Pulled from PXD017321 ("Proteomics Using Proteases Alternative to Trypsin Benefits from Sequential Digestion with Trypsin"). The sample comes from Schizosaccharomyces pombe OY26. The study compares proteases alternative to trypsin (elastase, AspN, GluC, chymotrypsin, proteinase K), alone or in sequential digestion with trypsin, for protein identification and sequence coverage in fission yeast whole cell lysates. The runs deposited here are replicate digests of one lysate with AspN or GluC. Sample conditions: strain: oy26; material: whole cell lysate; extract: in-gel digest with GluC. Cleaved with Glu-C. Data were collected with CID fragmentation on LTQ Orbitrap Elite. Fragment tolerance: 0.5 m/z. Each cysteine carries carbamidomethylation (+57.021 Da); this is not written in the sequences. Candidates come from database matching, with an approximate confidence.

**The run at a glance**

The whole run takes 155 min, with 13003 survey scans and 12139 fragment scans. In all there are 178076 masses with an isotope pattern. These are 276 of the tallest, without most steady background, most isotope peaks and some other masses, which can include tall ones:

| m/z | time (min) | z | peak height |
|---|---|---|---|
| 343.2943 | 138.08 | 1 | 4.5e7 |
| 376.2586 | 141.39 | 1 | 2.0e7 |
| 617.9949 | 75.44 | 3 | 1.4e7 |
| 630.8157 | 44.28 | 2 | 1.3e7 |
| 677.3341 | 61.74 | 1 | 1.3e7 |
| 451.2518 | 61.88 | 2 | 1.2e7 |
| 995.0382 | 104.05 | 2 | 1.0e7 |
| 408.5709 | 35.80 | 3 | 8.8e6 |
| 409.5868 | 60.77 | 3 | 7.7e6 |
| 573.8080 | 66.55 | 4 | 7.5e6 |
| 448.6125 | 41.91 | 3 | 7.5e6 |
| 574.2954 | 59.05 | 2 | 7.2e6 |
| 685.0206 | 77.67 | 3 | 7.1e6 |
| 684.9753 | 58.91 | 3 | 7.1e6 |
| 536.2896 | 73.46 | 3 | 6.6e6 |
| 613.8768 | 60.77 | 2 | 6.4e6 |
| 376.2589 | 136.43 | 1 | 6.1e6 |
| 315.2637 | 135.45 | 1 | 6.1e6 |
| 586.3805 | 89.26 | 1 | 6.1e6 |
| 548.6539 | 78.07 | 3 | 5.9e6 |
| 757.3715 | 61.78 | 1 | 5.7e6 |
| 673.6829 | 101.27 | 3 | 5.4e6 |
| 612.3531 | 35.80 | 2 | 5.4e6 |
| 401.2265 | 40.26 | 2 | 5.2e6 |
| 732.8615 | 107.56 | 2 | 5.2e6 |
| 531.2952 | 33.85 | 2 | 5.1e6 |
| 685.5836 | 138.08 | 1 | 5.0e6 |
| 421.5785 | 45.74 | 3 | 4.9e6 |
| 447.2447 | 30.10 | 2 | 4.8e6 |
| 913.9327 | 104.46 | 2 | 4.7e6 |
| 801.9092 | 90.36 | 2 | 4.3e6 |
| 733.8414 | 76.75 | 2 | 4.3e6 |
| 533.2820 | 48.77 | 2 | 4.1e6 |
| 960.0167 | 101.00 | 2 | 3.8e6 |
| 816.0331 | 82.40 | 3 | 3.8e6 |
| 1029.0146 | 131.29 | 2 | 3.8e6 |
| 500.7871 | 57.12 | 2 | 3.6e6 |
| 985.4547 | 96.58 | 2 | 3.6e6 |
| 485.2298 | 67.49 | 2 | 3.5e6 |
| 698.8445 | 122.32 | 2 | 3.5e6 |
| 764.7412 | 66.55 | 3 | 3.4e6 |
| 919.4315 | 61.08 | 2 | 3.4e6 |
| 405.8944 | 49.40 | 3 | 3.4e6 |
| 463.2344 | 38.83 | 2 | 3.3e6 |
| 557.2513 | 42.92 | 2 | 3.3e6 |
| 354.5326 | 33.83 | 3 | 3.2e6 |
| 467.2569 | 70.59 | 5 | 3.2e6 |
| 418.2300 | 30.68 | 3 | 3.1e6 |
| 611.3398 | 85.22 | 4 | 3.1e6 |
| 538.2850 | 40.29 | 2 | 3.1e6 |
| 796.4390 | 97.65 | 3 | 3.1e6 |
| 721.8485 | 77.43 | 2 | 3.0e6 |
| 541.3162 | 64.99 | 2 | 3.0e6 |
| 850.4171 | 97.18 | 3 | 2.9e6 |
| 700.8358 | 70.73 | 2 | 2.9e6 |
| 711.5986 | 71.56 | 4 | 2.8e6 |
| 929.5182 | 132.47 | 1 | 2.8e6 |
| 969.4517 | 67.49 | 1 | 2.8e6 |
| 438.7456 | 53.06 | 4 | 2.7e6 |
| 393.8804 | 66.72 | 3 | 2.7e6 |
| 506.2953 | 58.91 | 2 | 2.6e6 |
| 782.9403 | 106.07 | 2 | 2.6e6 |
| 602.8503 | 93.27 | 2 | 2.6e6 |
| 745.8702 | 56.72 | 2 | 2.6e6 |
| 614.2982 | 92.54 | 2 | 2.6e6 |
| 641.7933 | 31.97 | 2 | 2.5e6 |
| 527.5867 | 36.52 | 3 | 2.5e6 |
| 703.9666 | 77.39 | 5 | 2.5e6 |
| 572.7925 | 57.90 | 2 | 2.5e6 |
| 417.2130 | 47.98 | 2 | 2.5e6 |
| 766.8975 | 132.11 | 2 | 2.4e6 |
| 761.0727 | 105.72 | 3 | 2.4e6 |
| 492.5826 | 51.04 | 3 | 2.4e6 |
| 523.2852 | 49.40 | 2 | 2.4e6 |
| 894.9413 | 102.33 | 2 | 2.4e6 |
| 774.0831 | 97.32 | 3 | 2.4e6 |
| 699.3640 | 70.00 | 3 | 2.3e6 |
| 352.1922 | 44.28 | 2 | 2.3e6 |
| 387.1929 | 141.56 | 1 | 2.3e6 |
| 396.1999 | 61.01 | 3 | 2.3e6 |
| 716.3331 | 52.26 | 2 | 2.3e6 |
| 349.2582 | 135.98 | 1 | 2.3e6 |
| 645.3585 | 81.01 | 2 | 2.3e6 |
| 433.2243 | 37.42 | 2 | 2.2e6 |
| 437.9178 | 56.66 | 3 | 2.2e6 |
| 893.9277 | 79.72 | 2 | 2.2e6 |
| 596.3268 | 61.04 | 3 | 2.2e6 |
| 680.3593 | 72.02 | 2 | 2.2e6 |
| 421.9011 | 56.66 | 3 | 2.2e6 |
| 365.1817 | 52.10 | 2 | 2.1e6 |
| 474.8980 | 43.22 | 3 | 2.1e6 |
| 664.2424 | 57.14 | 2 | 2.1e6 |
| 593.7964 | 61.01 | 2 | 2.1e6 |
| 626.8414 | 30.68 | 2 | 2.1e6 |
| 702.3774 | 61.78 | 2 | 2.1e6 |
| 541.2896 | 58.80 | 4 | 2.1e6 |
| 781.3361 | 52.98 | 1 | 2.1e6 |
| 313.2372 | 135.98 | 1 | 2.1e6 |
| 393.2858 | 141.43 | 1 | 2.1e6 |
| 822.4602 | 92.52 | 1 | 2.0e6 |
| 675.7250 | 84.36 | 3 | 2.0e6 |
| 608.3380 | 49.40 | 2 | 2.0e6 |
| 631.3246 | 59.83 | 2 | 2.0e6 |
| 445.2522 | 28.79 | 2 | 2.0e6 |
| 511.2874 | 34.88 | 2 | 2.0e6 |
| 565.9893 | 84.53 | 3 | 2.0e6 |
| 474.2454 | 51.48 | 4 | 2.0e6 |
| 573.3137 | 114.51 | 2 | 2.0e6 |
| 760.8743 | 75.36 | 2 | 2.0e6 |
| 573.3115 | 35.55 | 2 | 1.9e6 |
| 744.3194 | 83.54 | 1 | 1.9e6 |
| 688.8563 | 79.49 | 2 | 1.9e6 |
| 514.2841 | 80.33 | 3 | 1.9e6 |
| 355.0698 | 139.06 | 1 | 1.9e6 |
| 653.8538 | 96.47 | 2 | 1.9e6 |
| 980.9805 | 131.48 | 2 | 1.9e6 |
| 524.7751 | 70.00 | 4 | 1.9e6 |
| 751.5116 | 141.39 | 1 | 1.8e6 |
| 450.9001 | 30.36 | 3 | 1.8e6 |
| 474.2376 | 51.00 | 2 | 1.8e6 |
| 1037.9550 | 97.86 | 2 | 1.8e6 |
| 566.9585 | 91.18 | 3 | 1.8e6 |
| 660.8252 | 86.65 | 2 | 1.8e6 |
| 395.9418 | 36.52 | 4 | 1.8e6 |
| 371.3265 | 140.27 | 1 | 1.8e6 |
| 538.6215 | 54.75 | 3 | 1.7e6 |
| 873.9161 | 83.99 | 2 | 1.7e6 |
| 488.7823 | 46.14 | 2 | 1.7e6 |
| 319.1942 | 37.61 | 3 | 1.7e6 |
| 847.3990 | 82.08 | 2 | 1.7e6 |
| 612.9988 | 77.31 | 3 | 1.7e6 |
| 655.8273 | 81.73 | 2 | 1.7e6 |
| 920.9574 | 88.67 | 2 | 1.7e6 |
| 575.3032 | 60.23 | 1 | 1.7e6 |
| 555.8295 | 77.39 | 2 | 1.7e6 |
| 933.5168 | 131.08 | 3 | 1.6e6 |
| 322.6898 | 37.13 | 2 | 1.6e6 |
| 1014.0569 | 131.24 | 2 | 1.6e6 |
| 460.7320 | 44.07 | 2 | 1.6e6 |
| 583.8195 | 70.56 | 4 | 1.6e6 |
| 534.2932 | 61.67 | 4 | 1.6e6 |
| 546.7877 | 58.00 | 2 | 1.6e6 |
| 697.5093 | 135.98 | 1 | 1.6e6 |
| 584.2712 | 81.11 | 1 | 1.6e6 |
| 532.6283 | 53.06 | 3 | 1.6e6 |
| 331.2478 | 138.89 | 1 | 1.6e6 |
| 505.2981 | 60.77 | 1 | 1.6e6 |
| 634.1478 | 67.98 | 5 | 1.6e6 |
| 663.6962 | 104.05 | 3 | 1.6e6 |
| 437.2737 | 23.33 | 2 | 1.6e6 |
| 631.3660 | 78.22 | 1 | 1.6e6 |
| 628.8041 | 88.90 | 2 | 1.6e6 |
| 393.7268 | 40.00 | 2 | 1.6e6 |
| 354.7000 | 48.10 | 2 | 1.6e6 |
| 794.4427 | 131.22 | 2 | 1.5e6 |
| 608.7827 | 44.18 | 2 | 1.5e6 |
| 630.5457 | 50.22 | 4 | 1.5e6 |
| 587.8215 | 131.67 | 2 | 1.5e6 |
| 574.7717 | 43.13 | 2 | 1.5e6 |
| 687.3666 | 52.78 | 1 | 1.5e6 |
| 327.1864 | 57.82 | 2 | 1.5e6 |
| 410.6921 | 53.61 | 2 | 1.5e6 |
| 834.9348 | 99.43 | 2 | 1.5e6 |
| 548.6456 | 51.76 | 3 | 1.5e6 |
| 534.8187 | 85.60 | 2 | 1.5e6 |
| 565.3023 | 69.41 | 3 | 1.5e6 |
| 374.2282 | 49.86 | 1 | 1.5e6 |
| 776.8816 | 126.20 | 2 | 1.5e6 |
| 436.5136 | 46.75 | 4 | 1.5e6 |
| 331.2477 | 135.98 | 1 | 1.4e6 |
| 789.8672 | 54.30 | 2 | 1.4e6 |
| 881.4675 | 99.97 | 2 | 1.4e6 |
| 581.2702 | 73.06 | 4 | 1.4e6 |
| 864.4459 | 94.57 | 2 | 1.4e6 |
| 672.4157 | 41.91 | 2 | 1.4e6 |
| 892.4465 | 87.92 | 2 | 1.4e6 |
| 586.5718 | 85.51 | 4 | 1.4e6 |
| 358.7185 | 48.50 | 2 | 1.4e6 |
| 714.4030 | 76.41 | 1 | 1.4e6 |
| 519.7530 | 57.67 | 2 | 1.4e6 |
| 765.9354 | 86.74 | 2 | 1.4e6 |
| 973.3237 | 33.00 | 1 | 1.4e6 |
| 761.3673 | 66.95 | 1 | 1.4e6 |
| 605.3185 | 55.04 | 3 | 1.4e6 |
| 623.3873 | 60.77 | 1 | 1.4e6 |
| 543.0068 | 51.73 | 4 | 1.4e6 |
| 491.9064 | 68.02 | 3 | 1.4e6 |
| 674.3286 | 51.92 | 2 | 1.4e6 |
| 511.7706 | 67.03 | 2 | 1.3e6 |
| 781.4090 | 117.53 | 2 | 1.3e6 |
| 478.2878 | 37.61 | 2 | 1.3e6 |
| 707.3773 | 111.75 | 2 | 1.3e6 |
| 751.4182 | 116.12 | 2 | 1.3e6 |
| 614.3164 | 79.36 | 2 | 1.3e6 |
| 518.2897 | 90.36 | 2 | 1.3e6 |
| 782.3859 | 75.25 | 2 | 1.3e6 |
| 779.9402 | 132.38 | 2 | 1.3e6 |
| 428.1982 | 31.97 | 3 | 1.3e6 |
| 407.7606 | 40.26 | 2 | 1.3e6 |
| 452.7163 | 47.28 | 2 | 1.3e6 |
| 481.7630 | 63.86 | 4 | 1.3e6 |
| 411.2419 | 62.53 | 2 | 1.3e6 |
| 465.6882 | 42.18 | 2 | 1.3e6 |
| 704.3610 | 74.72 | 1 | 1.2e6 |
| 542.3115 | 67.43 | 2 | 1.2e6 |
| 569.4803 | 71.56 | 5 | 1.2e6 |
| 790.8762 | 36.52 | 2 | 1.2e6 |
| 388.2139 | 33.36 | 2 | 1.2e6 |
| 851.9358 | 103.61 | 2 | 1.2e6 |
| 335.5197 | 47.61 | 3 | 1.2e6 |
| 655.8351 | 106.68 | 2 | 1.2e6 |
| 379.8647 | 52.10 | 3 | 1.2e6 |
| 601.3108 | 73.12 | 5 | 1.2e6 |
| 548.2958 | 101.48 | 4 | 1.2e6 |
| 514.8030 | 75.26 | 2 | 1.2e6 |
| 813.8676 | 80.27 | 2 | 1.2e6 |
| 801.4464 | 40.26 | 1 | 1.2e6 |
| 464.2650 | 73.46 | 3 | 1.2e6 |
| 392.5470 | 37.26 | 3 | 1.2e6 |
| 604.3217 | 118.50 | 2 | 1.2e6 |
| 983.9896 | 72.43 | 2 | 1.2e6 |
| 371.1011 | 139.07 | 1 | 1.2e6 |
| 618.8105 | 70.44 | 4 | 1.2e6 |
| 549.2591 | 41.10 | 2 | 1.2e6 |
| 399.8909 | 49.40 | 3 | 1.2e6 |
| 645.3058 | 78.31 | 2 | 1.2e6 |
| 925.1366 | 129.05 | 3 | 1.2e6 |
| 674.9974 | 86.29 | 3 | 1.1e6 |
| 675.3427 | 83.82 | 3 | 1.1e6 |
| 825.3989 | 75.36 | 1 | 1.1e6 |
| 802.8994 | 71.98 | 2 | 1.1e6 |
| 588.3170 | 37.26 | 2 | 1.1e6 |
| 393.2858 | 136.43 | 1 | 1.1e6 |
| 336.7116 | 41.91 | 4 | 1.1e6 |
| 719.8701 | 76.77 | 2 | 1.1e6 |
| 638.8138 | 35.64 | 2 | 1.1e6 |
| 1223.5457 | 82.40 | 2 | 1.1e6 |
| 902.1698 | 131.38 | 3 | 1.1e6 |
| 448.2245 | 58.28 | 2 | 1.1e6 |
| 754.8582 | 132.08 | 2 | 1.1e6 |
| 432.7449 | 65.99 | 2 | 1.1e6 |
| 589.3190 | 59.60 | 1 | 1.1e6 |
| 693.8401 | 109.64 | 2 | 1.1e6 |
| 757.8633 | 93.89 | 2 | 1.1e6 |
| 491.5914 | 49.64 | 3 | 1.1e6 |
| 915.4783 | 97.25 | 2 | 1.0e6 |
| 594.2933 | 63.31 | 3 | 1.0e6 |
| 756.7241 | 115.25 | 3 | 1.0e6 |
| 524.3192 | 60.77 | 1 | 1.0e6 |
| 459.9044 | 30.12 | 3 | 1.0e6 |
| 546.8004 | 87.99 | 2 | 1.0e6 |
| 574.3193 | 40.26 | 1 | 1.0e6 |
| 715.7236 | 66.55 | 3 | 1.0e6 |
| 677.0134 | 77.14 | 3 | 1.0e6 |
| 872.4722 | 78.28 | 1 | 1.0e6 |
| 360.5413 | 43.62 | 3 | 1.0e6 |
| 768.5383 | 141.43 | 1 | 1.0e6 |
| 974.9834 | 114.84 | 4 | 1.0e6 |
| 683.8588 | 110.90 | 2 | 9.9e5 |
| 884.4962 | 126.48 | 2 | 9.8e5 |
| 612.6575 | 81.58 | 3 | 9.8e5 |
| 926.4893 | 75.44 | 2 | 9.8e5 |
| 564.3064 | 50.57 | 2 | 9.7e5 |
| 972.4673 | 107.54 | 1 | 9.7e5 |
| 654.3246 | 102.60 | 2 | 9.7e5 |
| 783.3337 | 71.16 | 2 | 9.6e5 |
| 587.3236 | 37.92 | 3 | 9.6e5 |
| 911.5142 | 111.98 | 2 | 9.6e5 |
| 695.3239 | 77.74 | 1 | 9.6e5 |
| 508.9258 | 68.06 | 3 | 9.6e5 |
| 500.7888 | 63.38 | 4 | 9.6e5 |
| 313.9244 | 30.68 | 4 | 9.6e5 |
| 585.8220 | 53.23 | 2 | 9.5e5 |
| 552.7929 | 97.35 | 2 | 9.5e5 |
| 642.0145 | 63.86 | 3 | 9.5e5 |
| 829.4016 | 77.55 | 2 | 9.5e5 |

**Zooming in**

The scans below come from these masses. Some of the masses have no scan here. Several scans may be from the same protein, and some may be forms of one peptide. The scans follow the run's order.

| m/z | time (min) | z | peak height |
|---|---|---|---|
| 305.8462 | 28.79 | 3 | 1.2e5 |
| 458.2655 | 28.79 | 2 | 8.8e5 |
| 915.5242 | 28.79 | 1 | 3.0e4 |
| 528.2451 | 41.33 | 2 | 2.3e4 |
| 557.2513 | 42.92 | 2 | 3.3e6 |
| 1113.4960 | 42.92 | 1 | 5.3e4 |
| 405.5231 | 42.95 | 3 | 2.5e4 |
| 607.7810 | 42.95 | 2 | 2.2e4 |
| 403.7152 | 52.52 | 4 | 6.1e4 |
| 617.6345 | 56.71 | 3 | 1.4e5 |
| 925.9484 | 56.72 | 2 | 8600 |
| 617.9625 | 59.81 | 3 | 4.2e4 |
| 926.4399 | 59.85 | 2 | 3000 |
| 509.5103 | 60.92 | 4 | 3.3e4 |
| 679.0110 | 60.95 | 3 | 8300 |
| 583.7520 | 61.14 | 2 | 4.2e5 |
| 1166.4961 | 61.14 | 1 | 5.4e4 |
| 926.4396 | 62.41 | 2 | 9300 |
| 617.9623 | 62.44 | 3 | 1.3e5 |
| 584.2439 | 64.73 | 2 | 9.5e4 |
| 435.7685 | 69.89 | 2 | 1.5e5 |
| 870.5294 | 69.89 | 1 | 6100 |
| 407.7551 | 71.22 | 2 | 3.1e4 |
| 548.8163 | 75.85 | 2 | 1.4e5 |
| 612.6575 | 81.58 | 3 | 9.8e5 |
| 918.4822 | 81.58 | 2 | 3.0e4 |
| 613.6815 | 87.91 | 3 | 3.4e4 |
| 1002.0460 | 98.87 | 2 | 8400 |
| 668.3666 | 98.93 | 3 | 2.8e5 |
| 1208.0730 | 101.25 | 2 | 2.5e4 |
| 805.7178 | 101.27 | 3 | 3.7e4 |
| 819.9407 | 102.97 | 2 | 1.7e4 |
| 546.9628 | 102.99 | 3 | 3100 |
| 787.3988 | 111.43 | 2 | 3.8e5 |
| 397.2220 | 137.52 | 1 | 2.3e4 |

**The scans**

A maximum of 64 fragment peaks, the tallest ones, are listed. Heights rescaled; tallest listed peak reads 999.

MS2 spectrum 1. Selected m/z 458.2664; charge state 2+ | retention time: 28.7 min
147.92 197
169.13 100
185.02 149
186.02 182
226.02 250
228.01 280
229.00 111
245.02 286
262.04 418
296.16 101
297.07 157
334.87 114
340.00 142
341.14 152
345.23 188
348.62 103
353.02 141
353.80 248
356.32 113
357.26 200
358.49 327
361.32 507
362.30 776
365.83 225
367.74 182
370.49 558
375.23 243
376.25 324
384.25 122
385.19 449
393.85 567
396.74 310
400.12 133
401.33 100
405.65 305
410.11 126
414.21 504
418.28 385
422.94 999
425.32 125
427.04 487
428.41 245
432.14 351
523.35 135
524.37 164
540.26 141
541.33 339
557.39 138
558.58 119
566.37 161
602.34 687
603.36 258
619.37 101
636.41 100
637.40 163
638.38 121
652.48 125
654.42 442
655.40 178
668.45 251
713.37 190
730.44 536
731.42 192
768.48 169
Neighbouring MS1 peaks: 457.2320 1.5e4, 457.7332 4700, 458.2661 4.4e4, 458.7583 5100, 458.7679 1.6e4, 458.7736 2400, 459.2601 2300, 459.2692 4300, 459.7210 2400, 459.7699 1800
Putative peptide: ANKKVLNE, 99%
Source protein: Probable ketol-acid reductoisomerase, mitochondrial (ilv5, P78827)
Matched peaks: {"147.92": "y1", "169.13": "b2-NH3", "186.02": "b2", "262.04": "y2", "296.16": "b3-H2O", "297.07": "b3-NH3", "365.83": "y6(2+)", "375.23": "y3", "422.94": "y7(2+)", "523.35": "b5-H2O", "541.33": "b5", "602.34": "y5", "603.36": "y5+i", "636.41": "b6-H2O", "637.40": "b6-NH3", "654.42": "b6", "655.40": "b6+i", "713.37": "y6-NH3", "730.44": "y6", "731.42": "y6+i", "768.48": "b7"}

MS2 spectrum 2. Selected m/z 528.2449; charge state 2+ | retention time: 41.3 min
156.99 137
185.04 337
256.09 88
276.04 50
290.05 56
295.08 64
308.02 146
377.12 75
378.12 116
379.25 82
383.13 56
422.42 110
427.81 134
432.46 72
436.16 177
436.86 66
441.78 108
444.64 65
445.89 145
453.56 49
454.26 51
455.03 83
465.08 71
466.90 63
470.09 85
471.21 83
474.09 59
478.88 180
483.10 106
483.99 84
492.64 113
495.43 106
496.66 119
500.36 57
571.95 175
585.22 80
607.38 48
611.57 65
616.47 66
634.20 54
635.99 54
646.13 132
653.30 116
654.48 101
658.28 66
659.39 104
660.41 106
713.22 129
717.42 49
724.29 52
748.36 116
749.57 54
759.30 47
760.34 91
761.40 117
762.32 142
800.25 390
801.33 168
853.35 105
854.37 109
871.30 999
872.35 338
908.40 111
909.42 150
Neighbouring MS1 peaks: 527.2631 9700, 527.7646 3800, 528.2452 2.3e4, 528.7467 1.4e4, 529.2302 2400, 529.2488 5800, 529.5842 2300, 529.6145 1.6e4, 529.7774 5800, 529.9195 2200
Putative peptide: ALASKYNCE, 99%
Source protein: Ubiquitin-ribosomal protein eL40A fusion protein (ubi1, P0CH06)
Matched peaks: {"156.99": "a2", "185.04": "b2", "256.09": "b3", "290.05": "y2-H2O", "308.02": "y2", "436.16": "y7(2+)", "454.26": "b5-NH3", "492.64": "y8(2+)", "585.22": "y4", "634.20": "b6", "713.22": "y5", "748.36": "b7", "800.25": "y6", "801.33": "y6+i", "871.30": "y7", "872.35": "y7+i", "908.40": "b8"}

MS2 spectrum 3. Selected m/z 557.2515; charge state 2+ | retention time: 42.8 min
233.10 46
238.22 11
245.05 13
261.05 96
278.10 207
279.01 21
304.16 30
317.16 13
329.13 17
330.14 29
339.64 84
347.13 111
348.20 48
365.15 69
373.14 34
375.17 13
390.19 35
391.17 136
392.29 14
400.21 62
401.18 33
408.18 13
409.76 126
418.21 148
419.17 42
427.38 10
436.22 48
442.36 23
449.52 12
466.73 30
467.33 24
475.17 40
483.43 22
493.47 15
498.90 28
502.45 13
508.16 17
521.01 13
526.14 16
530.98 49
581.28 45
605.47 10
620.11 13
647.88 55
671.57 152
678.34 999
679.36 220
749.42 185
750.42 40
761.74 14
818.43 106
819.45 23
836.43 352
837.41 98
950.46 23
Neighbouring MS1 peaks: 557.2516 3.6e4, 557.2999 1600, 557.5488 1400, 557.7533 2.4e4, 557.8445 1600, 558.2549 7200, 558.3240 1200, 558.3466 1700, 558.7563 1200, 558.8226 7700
Putative peptide: YNSAPNYRE, 99%
Source protein: Probable ketol-acid reductoisomerase, mitochondrial (ilv5, P78827)
Matched peaks: {"261.05": "b2-NH3", "278.10": "b2", "304.16": "y2", "339.64": "y5(2+)", "347.13": "b3-H2O", "365.15": "b3", "409.76": "y7-H2O(2+)", "418.21": "b4-H2O", "436.22": "b4", "467.33": "y3", "581.28": "y4", "678.34": "y5", "679.36": "y5+i", "749.42": "y6", "750.42": "y6+i", "818.43": "y7-H2O", "836.43": "y7", "837.41": "y7+i", "950.46": "y8"}

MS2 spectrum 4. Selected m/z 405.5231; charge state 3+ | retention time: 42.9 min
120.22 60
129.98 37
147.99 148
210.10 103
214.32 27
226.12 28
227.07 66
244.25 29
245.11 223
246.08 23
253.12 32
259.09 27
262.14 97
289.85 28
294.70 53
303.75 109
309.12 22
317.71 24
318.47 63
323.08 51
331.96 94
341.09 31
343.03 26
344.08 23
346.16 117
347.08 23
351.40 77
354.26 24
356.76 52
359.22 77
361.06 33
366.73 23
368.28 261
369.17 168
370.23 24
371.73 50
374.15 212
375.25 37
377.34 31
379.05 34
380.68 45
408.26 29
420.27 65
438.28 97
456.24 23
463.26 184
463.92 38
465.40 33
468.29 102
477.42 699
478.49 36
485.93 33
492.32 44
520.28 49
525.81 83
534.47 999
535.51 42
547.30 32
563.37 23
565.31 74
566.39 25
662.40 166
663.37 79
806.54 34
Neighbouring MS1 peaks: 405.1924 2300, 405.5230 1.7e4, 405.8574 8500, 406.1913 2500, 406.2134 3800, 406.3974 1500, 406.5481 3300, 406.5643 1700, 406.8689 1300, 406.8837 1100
Putative peptide: RGHSPAEAFNE, 99%
Source protein: Probable ketol-acid reductoisomerase, mitochondrial (ilv5, P78827)
Matched peaks: {"120.22": "imm(F)", "147.99": "y1", "245.11": "y2-NH3", "262.14": "y2", "303.75": "b6(2+)", "368.28": "b7(2+)", "420.27": "b4-H2O", "438.28": "b4", "463.26": "y4-NH3", "468.29": "b9-H2O(2+)", "477.42": "b9(2+)", "534.47": "b10(2+)", "662.40": "y6-H2O", "663.37": "y6-H2O+i", "806.54": "b8"}

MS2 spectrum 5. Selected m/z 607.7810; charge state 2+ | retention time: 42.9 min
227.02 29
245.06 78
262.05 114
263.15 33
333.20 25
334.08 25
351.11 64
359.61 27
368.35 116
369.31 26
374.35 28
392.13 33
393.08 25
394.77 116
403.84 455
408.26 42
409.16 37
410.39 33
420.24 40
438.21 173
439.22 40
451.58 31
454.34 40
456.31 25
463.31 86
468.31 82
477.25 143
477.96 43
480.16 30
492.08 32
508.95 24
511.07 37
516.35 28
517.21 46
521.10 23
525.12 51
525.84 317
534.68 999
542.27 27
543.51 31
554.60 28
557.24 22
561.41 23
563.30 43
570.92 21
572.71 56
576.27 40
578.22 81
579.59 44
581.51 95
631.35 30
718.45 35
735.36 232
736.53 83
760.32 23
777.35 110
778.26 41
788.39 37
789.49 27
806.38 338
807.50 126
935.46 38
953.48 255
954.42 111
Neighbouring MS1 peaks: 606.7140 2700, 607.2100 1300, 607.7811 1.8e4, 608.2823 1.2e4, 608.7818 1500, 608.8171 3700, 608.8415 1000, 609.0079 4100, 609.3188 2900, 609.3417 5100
Same neutral mass as scan 4, at another charge and at about the same time. Recurring here: that scan's b4, b7(2+), b8, b9(2+), b10(2+) and y2.
Putative peptide: RGHSPAEAFNE, 99%
Source protein: Probable ketol-acid reductoisomerase, mitochondrial (ilv5, P78827)
Matched peaks: {"245.06": "y2-NH3", "262.05": "y2", "333.20": "b3-H2O", "351.11": "b3", "368.35": "b7(2+)", "392.13": "y3-NH3", "403.84": "b8(2+)", "409.16": "y3", "420.24": "b4-H2O", "438.21": "b4", "439.22": "b4+i", "477.25": "b9(2+)", "480.16": "y4", "517.21": "b5-H2O", "534.68": "b10(2+)", "735.36": "b7", "736.53": "b7+i", "760.32": "y7-NH3", "777.35": "y7", "778.26": "y7+i", "788.39": "b8-H2O", "806.38": "b8", "807.50": "b8+i", "935.46": "b9-H2O", "953.48": "b9", "954.42": "b9+i"}

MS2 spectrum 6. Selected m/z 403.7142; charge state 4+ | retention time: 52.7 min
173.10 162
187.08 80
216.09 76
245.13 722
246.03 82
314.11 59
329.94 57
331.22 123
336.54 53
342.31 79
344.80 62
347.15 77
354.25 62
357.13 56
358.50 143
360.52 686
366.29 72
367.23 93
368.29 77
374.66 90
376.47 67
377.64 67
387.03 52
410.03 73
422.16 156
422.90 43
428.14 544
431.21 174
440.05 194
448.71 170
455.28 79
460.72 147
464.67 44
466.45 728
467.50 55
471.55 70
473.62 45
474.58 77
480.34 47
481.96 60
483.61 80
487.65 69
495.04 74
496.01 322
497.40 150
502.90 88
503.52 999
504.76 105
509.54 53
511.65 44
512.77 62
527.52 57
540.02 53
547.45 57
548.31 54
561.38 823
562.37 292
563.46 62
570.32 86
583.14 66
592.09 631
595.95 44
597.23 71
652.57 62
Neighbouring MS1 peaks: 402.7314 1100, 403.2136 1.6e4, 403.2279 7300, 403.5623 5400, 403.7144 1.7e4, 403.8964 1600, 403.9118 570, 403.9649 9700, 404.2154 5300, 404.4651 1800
Putative peptide: unassigned

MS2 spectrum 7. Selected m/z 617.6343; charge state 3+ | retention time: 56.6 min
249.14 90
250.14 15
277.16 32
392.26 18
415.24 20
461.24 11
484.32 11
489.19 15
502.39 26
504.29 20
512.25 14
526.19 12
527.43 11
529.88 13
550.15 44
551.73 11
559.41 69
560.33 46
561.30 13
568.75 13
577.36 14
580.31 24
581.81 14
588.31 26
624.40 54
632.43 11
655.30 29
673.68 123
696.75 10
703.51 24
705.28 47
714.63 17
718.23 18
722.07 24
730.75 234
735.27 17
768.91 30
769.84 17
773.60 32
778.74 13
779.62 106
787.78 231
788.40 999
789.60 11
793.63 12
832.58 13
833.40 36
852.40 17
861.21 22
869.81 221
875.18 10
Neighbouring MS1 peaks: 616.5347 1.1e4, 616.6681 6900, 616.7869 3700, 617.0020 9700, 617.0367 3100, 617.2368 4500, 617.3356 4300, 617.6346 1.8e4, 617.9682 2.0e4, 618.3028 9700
Putative peptide: LYDNVENGNEAKRSLE, 99%
Source protein: Probable ketol-acid reductoisomerase, mitochondrial (ilv5, P78827)
Matched peaks: {"249.14": "a2", "277.16": "b2", "502.39": "y9(2+)", "504.29": "y4", "559.41": "y10(2+)", "588.31": "b5-NH3", "673.68": "y12(2+)", "703.51": "y6", "730.75": "y13(2+)", "787.78": "y14(2+)", "869.81": "y15(2+)"}

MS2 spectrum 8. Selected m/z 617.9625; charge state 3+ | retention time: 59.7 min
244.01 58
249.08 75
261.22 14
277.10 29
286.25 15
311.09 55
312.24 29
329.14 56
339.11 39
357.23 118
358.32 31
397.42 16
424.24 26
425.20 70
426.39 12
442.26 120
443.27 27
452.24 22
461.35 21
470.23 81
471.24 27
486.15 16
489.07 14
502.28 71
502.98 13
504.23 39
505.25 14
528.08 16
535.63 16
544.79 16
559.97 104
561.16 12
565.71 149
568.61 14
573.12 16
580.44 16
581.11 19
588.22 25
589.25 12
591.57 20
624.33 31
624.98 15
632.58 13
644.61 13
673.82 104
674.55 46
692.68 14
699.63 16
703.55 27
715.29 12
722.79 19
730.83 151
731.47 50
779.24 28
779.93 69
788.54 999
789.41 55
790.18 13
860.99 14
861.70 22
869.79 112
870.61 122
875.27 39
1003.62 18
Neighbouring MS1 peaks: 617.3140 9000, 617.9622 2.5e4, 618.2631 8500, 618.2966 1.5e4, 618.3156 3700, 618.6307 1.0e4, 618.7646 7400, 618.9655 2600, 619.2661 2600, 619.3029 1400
Relative to scan 7, the neutral mass is about 0.98 Da heavier. Recurring here: that scan's b2, y4, y6, y12(2+), y13(2+) and y15(2+).
Putative peptide: LYDNVEN[Deamidated]GNEAKRSLE, 98%
Source protein: Probable ketol-acid reductoisomerase, mitochondrial (ilv5, P78827)
Matched peaks: {"249.08": "a2", "277.10": "b2", "504.23": "y4", "505.25": "y4+i", "559.97": "y10(2+)", "588.22": "b5-NH3", "589.25": "b5-NH3+i", "624.33": "y11(2+)", "673.82": "y12(2+)", "703.55": "y6", "730.83": "y13(2+)", "788.54": "y14(2+)", "869.79": "y15(2+)"}

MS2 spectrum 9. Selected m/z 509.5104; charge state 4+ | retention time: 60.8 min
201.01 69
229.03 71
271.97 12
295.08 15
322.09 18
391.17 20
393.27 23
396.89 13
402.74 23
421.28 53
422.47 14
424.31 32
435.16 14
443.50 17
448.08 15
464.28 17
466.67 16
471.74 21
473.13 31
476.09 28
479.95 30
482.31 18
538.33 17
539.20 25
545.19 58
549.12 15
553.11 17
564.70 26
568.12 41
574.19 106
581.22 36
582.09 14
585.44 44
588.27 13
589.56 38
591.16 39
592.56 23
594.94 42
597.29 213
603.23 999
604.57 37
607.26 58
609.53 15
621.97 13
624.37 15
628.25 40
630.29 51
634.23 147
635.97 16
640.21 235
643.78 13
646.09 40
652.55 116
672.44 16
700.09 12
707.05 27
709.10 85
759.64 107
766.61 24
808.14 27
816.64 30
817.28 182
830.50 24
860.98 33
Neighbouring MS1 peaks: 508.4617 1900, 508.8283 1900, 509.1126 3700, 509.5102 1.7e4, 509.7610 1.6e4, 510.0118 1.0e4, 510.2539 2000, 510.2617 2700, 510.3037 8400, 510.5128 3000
Putative peptide: VESSDTIDNVKSKIQDKE, 99%
Source protein: Ubiquitin-ribosomal protein eL40A fusion protein (ubi1, P0CH06) (or a close relative)
Matched peaks: {"229.03": "b2", "574.19": "y15(3+)", "603.23": "y16(3+)", "640.21": "y17-H2O(3+)", "652.55": "y11(2+)", "709.10": "y12(2+)", "759.64": "y13(2+)", "817.28": "y14(2+)"}

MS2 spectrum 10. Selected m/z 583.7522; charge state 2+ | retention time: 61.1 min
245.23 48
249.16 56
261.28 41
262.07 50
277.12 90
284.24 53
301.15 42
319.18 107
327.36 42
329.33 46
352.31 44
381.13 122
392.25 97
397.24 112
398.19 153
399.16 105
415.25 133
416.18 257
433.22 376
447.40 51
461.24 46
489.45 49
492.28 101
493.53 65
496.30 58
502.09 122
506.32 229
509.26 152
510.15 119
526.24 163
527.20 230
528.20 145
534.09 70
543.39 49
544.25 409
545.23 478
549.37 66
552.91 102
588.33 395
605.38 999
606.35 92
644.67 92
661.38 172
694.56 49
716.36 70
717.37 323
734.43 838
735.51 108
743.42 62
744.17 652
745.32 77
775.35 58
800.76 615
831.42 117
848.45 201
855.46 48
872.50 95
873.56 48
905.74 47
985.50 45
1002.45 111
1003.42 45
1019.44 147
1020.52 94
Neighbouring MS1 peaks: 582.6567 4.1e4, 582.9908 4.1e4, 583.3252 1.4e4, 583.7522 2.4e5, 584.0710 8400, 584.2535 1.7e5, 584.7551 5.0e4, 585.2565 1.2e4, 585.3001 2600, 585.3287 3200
Putative peptide: LYDNVENGNE, 99%
Source protein: Probable ketol-acid reductoisomerase, mitochondrial (ilv5, P78827)
Matched peaks: {"245.23": "y2-NH3", "249.16": "a2", "262.07": "y2", "277.12": "b2", "301.15": "y3-H2O", "319.18": "y3", "392.25": "b3", "415.25": "y4-H2O", "416.18": "y4-NH3", "433.22": "y4", "506.32": "b4", "545.23": "y5-NH3", "588.33": "b5-NH3", "605.38": "b5", "606.35": "b5+i", "661.38": "y6", "716.36": "b6-H2O", "717.37": "b6-NH3", "734.43": "b6", "735.51": "b6+i", "775.35": "y7", "831.42": "b7-NH3", "848.45": "b7", "1002.45": "b9-NH3", "1003.42": "b9-NH3+i", "1019.44": "b9", "1020.52": "b9+i"}

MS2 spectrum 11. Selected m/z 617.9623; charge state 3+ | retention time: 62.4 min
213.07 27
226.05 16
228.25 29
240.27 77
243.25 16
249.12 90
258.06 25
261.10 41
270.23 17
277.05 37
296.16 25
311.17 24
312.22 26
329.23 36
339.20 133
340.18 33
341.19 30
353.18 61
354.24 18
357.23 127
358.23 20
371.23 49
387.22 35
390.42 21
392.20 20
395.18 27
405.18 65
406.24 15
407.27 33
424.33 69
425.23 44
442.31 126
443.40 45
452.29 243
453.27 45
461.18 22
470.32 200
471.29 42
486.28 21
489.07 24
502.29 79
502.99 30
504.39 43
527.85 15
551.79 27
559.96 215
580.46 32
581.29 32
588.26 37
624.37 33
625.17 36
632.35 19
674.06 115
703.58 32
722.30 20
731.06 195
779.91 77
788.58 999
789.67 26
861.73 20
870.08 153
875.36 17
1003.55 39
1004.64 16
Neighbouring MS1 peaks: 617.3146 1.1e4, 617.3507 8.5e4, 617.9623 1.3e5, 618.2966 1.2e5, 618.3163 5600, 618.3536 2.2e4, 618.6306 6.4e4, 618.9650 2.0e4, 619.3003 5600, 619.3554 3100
Same precursor as scan 8, but 3 min later. The peaks in common include that scan's y4, y6, y10(2+), y11(2+), y12(2+), y13(2+), y14(2+) and y15(2+).
Putative peptide: LYDNVEN[Deamidated]GNEAKRSLE, 95%
Source protein: Probable ketol-acid reductoisomerase, mitochondrial (ilv5, P78827)
Matched peaks: {"249.12": "a2", "261.10": "y2", "277.05": "b2", "486.28": "y4-H2O", "504.39": "y4", "559.96": "y10(2+)", "588.26": "b5-NH3", "624.37": "y11(2+)", "674.06": "y12(2+)", "703.58": "y6", "731.06": "y13(2+)", "788.58": "y14(2+)", "870.08": "y15(2+)", "1003.55": "y9", "1004.64": "y9+i"}

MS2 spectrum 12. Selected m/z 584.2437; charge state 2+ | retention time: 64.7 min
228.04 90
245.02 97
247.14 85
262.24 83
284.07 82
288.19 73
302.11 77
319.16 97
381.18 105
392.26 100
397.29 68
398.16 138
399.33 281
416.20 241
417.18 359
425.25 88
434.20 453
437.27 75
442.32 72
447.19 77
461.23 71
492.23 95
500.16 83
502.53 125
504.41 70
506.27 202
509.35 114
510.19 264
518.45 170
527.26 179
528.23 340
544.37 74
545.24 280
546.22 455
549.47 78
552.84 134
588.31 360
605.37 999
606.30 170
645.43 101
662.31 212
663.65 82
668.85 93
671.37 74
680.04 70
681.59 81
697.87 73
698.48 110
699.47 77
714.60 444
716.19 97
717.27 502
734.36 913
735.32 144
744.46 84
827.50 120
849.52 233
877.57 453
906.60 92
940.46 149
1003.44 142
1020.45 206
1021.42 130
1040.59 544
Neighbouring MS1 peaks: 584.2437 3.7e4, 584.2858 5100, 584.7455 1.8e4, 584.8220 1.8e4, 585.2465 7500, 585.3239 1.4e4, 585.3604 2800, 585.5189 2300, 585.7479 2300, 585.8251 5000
Relative to scan 10, this peptide measures about 0.98 Da heavier. Shared peaks include scan 10's b3, b4, b5, b6, y2 and y3.
Putative peptide: LYDNVEN[Deamidated]GNE, 99%
Source protein: Probable ketol-acid reductoisomerase, mitochondrial (ilv5, P78827)
Matched peaks: {"262.24": "y2", "302.11": "y3-NH3", "319.16": "y3", "392.26": "b3", "416.20": "y4-H2O", "417.18": "y4-NH3", "434.20": "y4", "506.27": "b4", "545.24": "y5-H2O", "546.22": "y5-NH3", "588.31": "b5-NH3", "605.37": "b5", "606.30": "b5+i", "662.31": "y6", "734.36": "b6", "735.32": "b6+i", "849.52": "b7", "1003.44": "b9-NH3", "1020.45": "b9", "1021.42": "b9+i"}

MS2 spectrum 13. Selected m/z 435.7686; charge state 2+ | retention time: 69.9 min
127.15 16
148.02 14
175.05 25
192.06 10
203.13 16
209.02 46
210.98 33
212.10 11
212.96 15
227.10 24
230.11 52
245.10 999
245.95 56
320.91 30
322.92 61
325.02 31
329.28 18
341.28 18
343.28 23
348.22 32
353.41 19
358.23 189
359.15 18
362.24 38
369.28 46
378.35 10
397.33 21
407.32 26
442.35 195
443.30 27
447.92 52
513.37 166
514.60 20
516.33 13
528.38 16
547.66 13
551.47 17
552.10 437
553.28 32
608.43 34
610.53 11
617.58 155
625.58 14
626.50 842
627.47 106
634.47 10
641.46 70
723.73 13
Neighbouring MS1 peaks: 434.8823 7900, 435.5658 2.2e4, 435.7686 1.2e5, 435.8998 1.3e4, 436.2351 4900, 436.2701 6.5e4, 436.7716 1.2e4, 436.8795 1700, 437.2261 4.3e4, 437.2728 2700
Putative peptide: TKLVALPE, 99%
Source protein: Uncharacterized protein C26H8.11c (SPBC26H8.11c, O74793)
Matched peaks: {"227.10": "y2-H2O", "230.11": "b2", "245.10": "y2", "343.28": "b3", "358.23": "y3", "359.15": "y3+i", "442.35": "b4", "443.30": "b4+i", "513.37": "b5", "608.43": "b6-H2O", "626.50": "b6", "627.47": "b6+i", "641.46": "y6"}

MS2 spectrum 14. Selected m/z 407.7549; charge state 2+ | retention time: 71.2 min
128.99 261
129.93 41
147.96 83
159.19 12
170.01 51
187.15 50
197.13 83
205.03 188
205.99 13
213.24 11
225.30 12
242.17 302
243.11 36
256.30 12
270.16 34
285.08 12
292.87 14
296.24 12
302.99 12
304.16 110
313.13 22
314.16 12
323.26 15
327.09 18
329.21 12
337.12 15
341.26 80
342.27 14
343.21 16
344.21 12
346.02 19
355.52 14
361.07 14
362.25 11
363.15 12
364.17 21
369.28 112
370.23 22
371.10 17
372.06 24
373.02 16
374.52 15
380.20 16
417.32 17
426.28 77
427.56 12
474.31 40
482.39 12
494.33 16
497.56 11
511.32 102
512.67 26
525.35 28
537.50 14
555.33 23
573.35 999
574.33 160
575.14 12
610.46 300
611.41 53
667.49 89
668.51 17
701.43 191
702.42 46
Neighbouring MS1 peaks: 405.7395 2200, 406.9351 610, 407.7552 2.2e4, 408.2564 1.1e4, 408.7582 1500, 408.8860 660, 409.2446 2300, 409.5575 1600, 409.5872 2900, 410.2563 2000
Putative peptide: IKVGLVGE, 99%
Source protein: Probable mannose-1-phosphate guanyltransferase (SPBC13G1.02, O60064)
Matched peaks: {"147.96": "y1", "187.15": "y2-H2O", "205.03": "y2", "242.17": "b2", "304.16": "y3", "313.13": "a3", "341.26": "b3", "474.31": "y5", "511.32": "b5", "555.33": "y6-H2O", "573.35": "y6", "574.33": "y6+i", "610.46": "b6", "611.41": "b6+i", "667.49": "b7", "668.51": "b7+i", "701.43": "y7", "702.42": "y7+i"}

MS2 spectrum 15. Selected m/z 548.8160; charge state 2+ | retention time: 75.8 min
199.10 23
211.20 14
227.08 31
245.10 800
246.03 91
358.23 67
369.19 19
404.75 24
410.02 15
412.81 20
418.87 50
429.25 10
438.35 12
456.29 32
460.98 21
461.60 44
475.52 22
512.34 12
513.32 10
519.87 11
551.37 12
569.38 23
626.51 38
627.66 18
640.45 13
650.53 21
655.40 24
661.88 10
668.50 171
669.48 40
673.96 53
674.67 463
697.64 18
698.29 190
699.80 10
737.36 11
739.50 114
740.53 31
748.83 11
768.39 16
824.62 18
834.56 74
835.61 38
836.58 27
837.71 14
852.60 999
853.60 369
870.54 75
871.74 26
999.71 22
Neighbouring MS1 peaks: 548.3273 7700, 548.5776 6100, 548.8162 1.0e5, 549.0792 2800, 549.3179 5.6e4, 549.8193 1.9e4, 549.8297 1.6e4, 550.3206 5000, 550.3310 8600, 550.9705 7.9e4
Relative to scan 13, the neutral mass is about 226.09 Da heavier. Shared peaks include that scan's y2 and y3. Shifted by that mass: scan 13's b2 to 456.29 (b4 here), b3 to 569.38 (b5 here), b4 to 668.50 (b6 here), b5 to 739.50 (b7 here), b6 to 852.60 (b8 here).
Putative peptide: PETKLVALPE, 99%
Source protein: Uncharacterized protein C26H8.11c (SPBC26H8.11c, O74793)
Matched peaks: {"199.10": "a2", "245.10": "y2", "358.23": "y3", "429.25": "y4", "456.29": "b4", "569.38": "b5", "650.53": "b6-H2O", "668.50": "b6", "669.48": "b6+i", "739.50": "b7", "740.53": "b7+i", "834.56": "b8-H2O", "852.60": "b8", "853.60": "b8+i", "870.54": "y8", "871.74": "y8+i", "999.71": "y9"}

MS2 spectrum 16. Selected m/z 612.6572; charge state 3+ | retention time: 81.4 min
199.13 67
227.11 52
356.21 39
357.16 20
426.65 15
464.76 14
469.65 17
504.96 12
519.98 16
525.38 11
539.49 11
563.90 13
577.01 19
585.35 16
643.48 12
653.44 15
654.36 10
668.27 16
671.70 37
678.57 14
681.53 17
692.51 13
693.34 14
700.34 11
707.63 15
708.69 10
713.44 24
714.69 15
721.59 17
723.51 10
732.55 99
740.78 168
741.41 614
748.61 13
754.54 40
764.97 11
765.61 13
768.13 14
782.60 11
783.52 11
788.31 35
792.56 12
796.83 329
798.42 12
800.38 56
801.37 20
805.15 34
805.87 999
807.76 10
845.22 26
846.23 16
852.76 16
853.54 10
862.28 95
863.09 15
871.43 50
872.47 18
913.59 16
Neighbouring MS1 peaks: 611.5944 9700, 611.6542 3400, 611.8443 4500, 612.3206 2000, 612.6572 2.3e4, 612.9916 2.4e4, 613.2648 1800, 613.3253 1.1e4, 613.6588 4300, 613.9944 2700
Compared with scan 2, the neutral mass is about 780.47 Da heavier. The peaks in common include that scan's y5, y6 and y7.
Putative peptide: IIEPSLKALASKYNCE, 99%
Source protein: Ubiquitin-ribosomal protein eL40A fusion protein (ubi1, P0CH06)
Matched peaks: {"199.13": "a2", "227.11": "b2", "356.21": "b3", "713.44": "y5", "740.78": "y13(2+)", "796.83": "y14-H2O(2+) or y14-NH3(2+)", "800.38": "y6", "801.37": "y6+i", "805.87": "y14(2+)", "845.22": "b15(2+)", "862.28": "y15(2+)", "871.43": "y7", "872.47": "y7+i"}

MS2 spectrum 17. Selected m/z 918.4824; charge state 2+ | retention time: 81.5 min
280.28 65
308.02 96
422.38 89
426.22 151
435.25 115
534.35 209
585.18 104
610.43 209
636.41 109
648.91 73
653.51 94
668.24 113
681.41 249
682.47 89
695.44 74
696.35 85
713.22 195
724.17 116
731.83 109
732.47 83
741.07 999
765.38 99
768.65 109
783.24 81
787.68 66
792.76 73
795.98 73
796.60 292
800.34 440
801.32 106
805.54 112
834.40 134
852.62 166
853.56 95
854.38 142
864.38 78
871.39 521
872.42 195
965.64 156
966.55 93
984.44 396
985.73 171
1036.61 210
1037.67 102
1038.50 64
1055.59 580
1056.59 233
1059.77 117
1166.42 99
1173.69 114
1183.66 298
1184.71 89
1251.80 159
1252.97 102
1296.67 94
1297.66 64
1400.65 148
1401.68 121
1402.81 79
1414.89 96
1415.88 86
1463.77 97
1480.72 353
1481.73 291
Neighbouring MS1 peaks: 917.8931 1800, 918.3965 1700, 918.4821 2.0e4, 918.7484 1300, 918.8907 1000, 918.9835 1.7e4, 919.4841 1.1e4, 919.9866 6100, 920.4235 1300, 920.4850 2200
Same neutral mass as scan 16, in a different charge state and at about the same time. The peaks in common include that scan's y5, y6, y7, y13(2+) and y14(2+).
Putative peptide: IIEPSLKALASKYNCE, 99%
Source protein: Ubiquitin-ribosomal protein eL40A fusion protein (ubi1, P0CH06)
Matched peaks: {"308.02": "y2", "422.38": "y3", "435.25": "b4-H2O", "585.18": "y4", "648.91": "y11(2+)", "653.51": "b6", "695.44": "y5-H2O", "696.35": "y5-NH3", "713.22": "y5", "741.07": "y13(2+)", "783.24": "y6-NH3", "800.34": "y6", "801.32": "y6+i", "805.54": "y14(2+)", "834.40": "b8-H2O", "852.62": "b8", "853.56": "b8+i", "854.38": "y7-NH3", "871.39": "y7", "872.42": "y7+i", "965.64": "b9", "966.55": "b9+i", "984.44": "y8", "1036.61": "b10", "1037.67": "b10+i", "1055.59": "y9", "1056.59": "y9+i", "1183.66": "y10", "1184.71": "y10+i", "1251.80": "b12", "1252.97": "b12+i", "1296.67": "y11", "1297.66": "y11+i", "1414.89": "b13", "1415.88": "b13+i", "1463.77": "y13-NH3", "1480.72": "y13", "1481.73": "y13+i"}

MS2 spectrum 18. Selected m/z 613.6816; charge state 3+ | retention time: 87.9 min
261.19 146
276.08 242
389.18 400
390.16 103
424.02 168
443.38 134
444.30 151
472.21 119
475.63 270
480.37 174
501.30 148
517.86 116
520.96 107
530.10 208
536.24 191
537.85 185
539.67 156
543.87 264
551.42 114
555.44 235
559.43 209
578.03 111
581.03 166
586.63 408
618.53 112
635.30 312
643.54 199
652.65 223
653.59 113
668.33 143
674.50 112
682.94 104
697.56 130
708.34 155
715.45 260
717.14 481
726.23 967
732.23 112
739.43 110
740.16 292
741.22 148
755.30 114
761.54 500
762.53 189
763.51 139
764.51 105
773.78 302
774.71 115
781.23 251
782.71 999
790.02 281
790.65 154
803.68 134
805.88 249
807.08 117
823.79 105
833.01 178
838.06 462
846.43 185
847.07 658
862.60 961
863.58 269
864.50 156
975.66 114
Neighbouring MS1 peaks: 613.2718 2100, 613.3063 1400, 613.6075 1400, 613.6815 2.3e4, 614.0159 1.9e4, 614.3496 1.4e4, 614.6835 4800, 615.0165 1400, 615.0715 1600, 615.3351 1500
Putative peptide: M[Oxidation]QIFVKTLTGKTITLE, 99%
Source protein: Ubiquitin-ribosomal protein eL40A fusion protein (ubi1, P0CH06) (or a close relative)
Matched peaks: {"261.19": "y2", "276.08": "b2", "389.18": "b3", "390.16": "b3+i", "536.24": "b4", "635.30": "b5", "652.65": "y12(2+)", "682.94": "b12(2+)", "726.23": "y13(2+)", "739.43": "b13(2+)", "761.54": "y7", "762.53": "y7+i", "782.71": "y14(2+)", "790.02": "b14(2+)", "862.60": "y8", "863.58": "y8+i", "975.66": "y9"}

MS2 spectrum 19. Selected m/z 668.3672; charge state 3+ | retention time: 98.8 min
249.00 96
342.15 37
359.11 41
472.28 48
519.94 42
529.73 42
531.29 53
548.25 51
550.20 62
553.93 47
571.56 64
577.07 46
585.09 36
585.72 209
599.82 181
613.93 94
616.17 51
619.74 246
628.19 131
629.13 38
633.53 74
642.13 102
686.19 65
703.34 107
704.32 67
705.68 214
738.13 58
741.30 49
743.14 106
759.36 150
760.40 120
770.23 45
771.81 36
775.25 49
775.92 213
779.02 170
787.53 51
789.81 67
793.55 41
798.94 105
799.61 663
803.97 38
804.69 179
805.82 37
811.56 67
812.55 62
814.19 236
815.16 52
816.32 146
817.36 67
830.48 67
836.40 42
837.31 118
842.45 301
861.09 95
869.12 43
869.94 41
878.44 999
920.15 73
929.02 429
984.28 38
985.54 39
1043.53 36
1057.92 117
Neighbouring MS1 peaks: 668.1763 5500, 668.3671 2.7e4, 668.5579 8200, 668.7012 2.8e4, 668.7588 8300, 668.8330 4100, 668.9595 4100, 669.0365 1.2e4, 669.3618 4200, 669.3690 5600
Putative peptide: AIKKGSIIMNLLSDAAQTE, 90%
Source protein: Probable ketol-acid reductoisomerase, mitochondrial (ilv5, P78827)
Matched peaks: {"249.00": "y2", "359.11": "y3-H2O", "585.72": "b11(2+) or b17(3+)", "619.74": "b18(3+)", "642.13": "b12(2+)", "703.34": "y7-H2O", "743.14": "b14(2+)", "793.55": "b8-H2O", "811.56": "b8", "814.19": "b16(2+)", "816.32": "y8-H2O", "878.44": "b17(2+)"}

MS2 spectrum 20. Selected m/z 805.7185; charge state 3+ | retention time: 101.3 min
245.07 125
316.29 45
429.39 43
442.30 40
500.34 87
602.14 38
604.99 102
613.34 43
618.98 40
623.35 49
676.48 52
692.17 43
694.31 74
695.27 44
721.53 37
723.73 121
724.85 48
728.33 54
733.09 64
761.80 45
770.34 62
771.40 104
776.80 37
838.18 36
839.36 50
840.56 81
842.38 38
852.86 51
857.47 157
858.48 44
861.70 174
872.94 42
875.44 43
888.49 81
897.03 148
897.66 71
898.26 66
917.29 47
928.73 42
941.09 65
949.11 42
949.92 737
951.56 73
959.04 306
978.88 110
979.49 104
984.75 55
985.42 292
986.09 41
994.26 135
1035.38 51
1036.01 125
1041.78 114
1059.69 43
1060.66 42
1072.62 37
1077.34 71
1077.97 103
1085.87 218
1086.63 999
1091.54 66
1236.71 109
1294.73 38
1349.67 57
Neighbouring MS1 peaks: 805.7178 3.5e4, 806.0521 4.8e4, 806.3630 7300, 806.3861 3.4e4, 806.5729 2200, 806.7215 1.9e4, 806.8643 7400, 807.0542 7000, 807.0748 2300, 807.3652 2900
Putative peptide: TDVLAPLCSDSSKAIYAYNTPE, 99%
Source protein: Probable mannose-1-phosphate guanyltransferase (SPBC13G1.02, O60064)
Matched peaks: {"245.07": "y2", "316.29": "b3", "429.39": "b4", "442.30": "y4-H2O", "500.34": "b5", "623.35": "y5", "694.31": "y6", "695.27": "y6+i", "723.73": "b14(2+)", "839.36": "y7-H2O", "857.47": "y7", "858.48": "y7+i", "861.70": "b16(2+)", "897.03": "b17(2+)", "949.92": "y17-H2O(2+) or y17-NH3(2+)", "978.88": "b18(2+)", "985.42": "y18-H2O(2+) or y18-NH3(2+)", "994.26": "y18(2+)", "1041.78": "y9 or y19-H2O(2+)", "1072.62": "b10", "1085.87": "b20(2+)"}

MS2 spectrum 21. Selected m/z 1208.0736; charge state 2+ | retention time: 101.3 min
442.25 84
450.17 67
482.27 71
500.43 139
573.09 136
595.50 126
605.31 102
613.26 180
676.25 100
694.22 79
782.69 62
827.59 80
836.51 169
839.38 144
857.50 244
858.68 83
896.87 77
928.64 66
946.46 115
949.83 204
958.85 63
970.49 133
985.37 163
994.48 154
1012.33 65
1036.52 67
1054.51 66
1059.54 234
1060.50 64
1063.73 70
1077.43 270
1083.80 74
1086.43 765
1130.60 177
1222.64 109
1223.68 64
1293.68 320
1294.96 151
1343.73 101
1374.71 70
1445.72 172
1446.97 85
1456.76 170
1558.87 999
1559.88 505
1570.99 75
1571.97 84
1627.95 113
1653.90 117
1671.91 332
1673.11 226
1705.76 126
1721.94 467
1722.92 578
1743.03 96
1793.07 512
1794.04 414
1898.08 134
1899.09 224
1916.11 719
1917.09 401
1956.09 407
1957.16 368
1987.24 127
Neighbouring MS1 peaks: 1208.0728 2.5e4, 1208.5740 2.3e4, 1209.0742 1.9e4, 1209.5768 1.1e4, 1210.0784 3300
Putative peptide: TDVLAPLCSDSSKAIYAYNTPE, 99%
Source protein: Probable mannose-1-phosphate guanyltransferase (SPBC13G1.02, O60064)
Matched peaks: {"442.25": "y4-H2O", "482.27": "b5-H2O", "500.43": "b5", "605.31": "y5-H2O", "839.38": "y7-H2O", "857.50": "y7", "858.68": "y7+i", "958.85": "y17(2+)", "970.49": "y8", "1054.51": "b10-H2O", "1086.43": "b20(2+)", "1343.73": "y12", "1374.71": "b13", "1445.72": "b14", "1558.87": "b15", "1559.88": "b15+i", "1705.76": "y15", "1721.94": "b16", "1722.92": "b16+i", "1793.07": "b17", "1794.04": "b17+i", "1916.11": "y17", "1917.09": "y17+i", "1956.09": "b18", "1957.16": "b18+i"}

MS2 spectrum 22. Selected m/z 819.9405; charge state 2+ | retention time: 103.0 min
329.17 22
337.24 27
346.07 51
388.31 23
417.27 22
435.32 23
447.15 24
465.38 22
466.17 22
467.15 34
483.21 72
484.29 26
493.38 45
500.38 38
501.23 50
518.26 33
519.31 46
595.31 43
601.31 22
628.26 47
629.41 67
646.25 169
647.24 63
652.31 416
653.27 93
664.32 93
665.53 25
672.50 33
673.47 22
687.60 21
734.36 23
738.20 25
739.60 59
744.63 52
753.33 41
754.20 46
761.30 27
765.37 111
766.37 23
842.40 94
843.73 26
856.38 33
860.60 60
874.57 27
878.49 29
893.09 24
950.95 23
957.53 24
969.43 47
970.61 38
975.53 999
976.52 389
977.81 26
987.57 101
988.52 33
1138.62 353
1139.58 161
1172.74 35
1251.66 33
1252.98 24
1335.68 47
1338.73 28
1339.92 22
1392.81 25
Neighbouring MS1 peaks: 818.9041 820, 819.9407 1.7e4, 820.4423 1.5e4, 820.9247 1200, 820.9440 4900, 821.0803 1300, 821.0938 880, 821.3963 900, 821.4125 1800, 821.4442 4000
Putative peptide: ATQSLYPLIGKYGLD, 99%
Source protein: Probable ketol-acid reductoisomerase, mitochondrial (ilv5, P78827)
Matched peaks: {"388.31": "b4", "467.15": "y4", "483.21": "b5-H2O", "501.23": "b5", "595.31": "y5", "646.25": "b6-H2O", "652.31": "y6", "653.27": "y6+i", "664.32": "b6", "761.30": "b7", "765.37": "y7", "766.37": "y7+i", "856.38": "b8-H2O", "874.57": "b8", "878.49": "y8", "957.53": "y9-H2O", "969.43": "b9-H2O", "975.53": "y9", "976.52": "y9+i", "987.57": "b9", "988.52": "b9+i", "1138.62": "y10", "1139.58": "y10+i", "1172.74": "b11", "1251.66": "y11", "1335.68": "b12", "1338.73": "y12", "1339.92": "y12+i", "1392.81": "b13"}

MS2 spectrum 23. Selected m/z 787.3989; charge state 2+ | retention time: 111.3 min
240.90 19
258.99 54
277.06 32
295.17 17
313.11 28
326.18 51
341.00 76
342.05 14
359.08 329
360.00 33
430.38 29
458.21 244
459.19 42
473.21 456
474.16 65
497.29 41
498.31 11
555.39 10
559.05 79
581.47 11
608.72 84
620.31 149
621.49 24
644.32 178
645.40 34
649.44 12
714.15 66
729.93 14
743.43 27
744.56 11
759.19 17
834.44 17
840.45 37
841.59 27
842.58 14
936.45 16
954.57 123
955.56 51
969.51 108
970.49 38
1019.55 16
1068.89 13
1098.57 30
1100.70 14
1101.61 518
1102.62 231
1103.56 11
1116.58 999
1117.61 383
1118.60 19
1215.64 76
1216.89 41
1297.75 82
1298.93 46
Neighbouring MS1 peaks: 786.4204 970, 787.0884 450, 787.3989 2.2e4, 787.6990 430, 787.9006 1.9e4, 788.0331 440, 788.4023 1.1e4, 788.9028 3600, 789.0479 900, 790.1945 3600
Putative peptide: DGWVPGKTLFPVEE, 99%
Source protein: Probable ketol-acid reductoisomerase, mitochondrial (ilv5, P78827)
Matched peaks: {"277.06": "y2", "341.00": "b3-H2O", "359.08": "b3", "360.00": "b3+i", "458.21": "b4", "459.19": "b4+i", "473.21": "y4", "474.16": "y4+i", "559.05": "y10(2+)", "608.72": "y11(2+)", "620.31": "y5", "621.49": "y5+i", "954.57": "b9", "955.56": "b9+i", "1098.57": "y10-H2O", "1101.61": "b10", "1102.62": "b10+i", "1116.58": "y10", "1117.61": "y10+i", "1215.64": "y11", "1297.75": "b12", "1298.93": "b12+i"}

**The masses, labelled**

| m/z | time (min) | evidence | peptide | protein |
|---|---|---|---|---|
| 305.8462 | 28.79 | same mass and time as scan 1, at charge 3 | ANKKVLNE | ilv5 |
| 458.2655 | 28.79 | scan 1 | ANKKVLNE | ilv5 |
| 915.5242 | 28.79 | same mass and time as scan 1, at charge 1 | ANKKVLNE | ilv5 |
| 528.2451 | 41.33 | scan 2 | ALASKYNCE | ubi1 |
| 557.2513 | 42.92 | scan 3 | YNSAPNYRE | ilv5 |
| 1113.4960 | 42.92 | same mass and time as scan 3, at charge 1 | YNSAPNYRE | ilv5 |
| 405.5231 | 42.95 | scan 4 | RGHSPAEAFNE | ilv5 |
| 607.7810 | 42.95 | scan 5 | RGHSPAEAFNE | ilv5 |
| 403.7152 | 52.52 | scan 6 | unassigned | - |
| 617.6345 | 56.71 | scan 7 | LYDNVENGNEAKRSLE | ilv5 |
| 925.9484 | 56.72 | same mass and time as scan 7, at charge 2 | LYDNVENGNEAKRSLE | ilv5 |
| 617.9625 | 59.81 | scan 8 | LYDNVEN[Deamidated]GNEAKRSLE | ilv5 |
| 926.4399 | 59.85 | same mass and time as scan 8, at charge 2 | LYDNVEN[Deamidated]GNEAKRSLE | ilv5 |
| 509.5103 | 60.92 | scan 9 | VESSDTIDNVKSKIQDKE | ubi1 (or a close relative) |
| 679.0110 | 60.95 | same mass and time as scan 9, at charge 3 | VESSDTIDNVKSKIQDKE | ubi1 (or a close relative) |
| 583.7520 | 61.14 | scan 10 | LYDNVENGNE | ilv5 |
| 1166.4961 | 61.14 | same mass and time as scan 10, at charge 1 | LYDNVENGNE | ilv5 |
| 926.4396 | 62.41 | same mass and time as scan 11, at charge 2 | LYDNVEN[Deamidated]GNEAKRSLE | ilv5 |
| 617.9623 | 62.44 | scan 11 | LYDNVEN[Deamidated]GNEAKRSLE | ilv5 |
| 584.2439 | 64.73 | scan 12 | LYDNVEN[Deamidated]GNE | ilv5 |
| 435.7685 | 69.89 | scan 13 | TKLVALPE | SPBC26H8.11c |
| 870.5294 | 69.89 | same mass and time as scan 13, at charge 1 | TKLVALPE | SPBC26H8.11c |
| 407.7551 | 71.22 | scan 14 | IKVGLVGE | SPBC13G1.02 |
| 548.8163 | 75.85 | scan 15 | PETKLVALPE | SPBC26H8.11c |
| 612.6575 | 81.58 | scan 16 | IIEPSLKALASKYNCE | ubi1 |
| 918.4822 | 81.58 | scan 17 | IIEPSLKALASKYNCE | ubi1 |
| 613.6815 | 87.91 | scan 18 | M[Oxidation]QIFVKTLTGKTITLE | ubi1 (or a close relative) |
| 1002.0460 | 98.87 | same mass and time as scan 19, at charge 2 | AIKKGSIIMNLLSDAAQTE | ilv5 |
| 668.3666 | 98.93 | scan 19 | AIKKGSIIMNLLSDAAQTE | ilv5 |
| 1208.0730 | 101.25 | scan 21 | TDVLAPLCSDSSKAIYAYNTPE | SPBC13G1.02 |
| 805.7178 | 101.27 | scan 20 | TDVLAPLCSDSSKAIYAYNTPE | SPBC13G1.02 |
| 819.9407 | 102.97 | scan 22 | ATQSLYPLIGKYGLD | ilv5 |
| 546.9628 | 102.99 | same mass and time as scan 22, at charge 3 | ATQSLYPLIGKYGLD | ilv5 |
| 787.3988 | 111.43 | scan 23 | DGWVPGKTLFPVEE | ilv5 |
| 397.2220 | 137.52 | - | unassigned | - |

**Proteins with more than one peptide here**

- Scans 1, 3, 4, 5, 7, 8, 10, 11, 12, 19, 22 and 23: 8 peptides of Probable ketol-acid reductoisomerase, mitochondrial (ilv5, P78827). These scans cover residues 127-159, 288-298, 303-317 and 341-373 of its 404 residues.
- Scans 2, 9, 16, 17 and 18: 4 peptides of Ubiquitin-ribosomal protein eL40A fusion protein (ubi1, P0CH06). These scans cover residues 1-34 and 77-92 of its 128 residues. 2 of the peptides could also come from a close relative.
- Scans 13 and 15: 2 peptides of Uncharacterized protein C26H8.11c (SPBC26H8.11c, O74793). These scans cover residues 2-11 of its 175 residues.
- Scans 14, 20 and 21: 2 peptides of Probable mannose-1-phosphate guanyltransferase (SPBC13G1.02, O60064). These scans cover residues 226-247 and 404-411 of its 414 residues.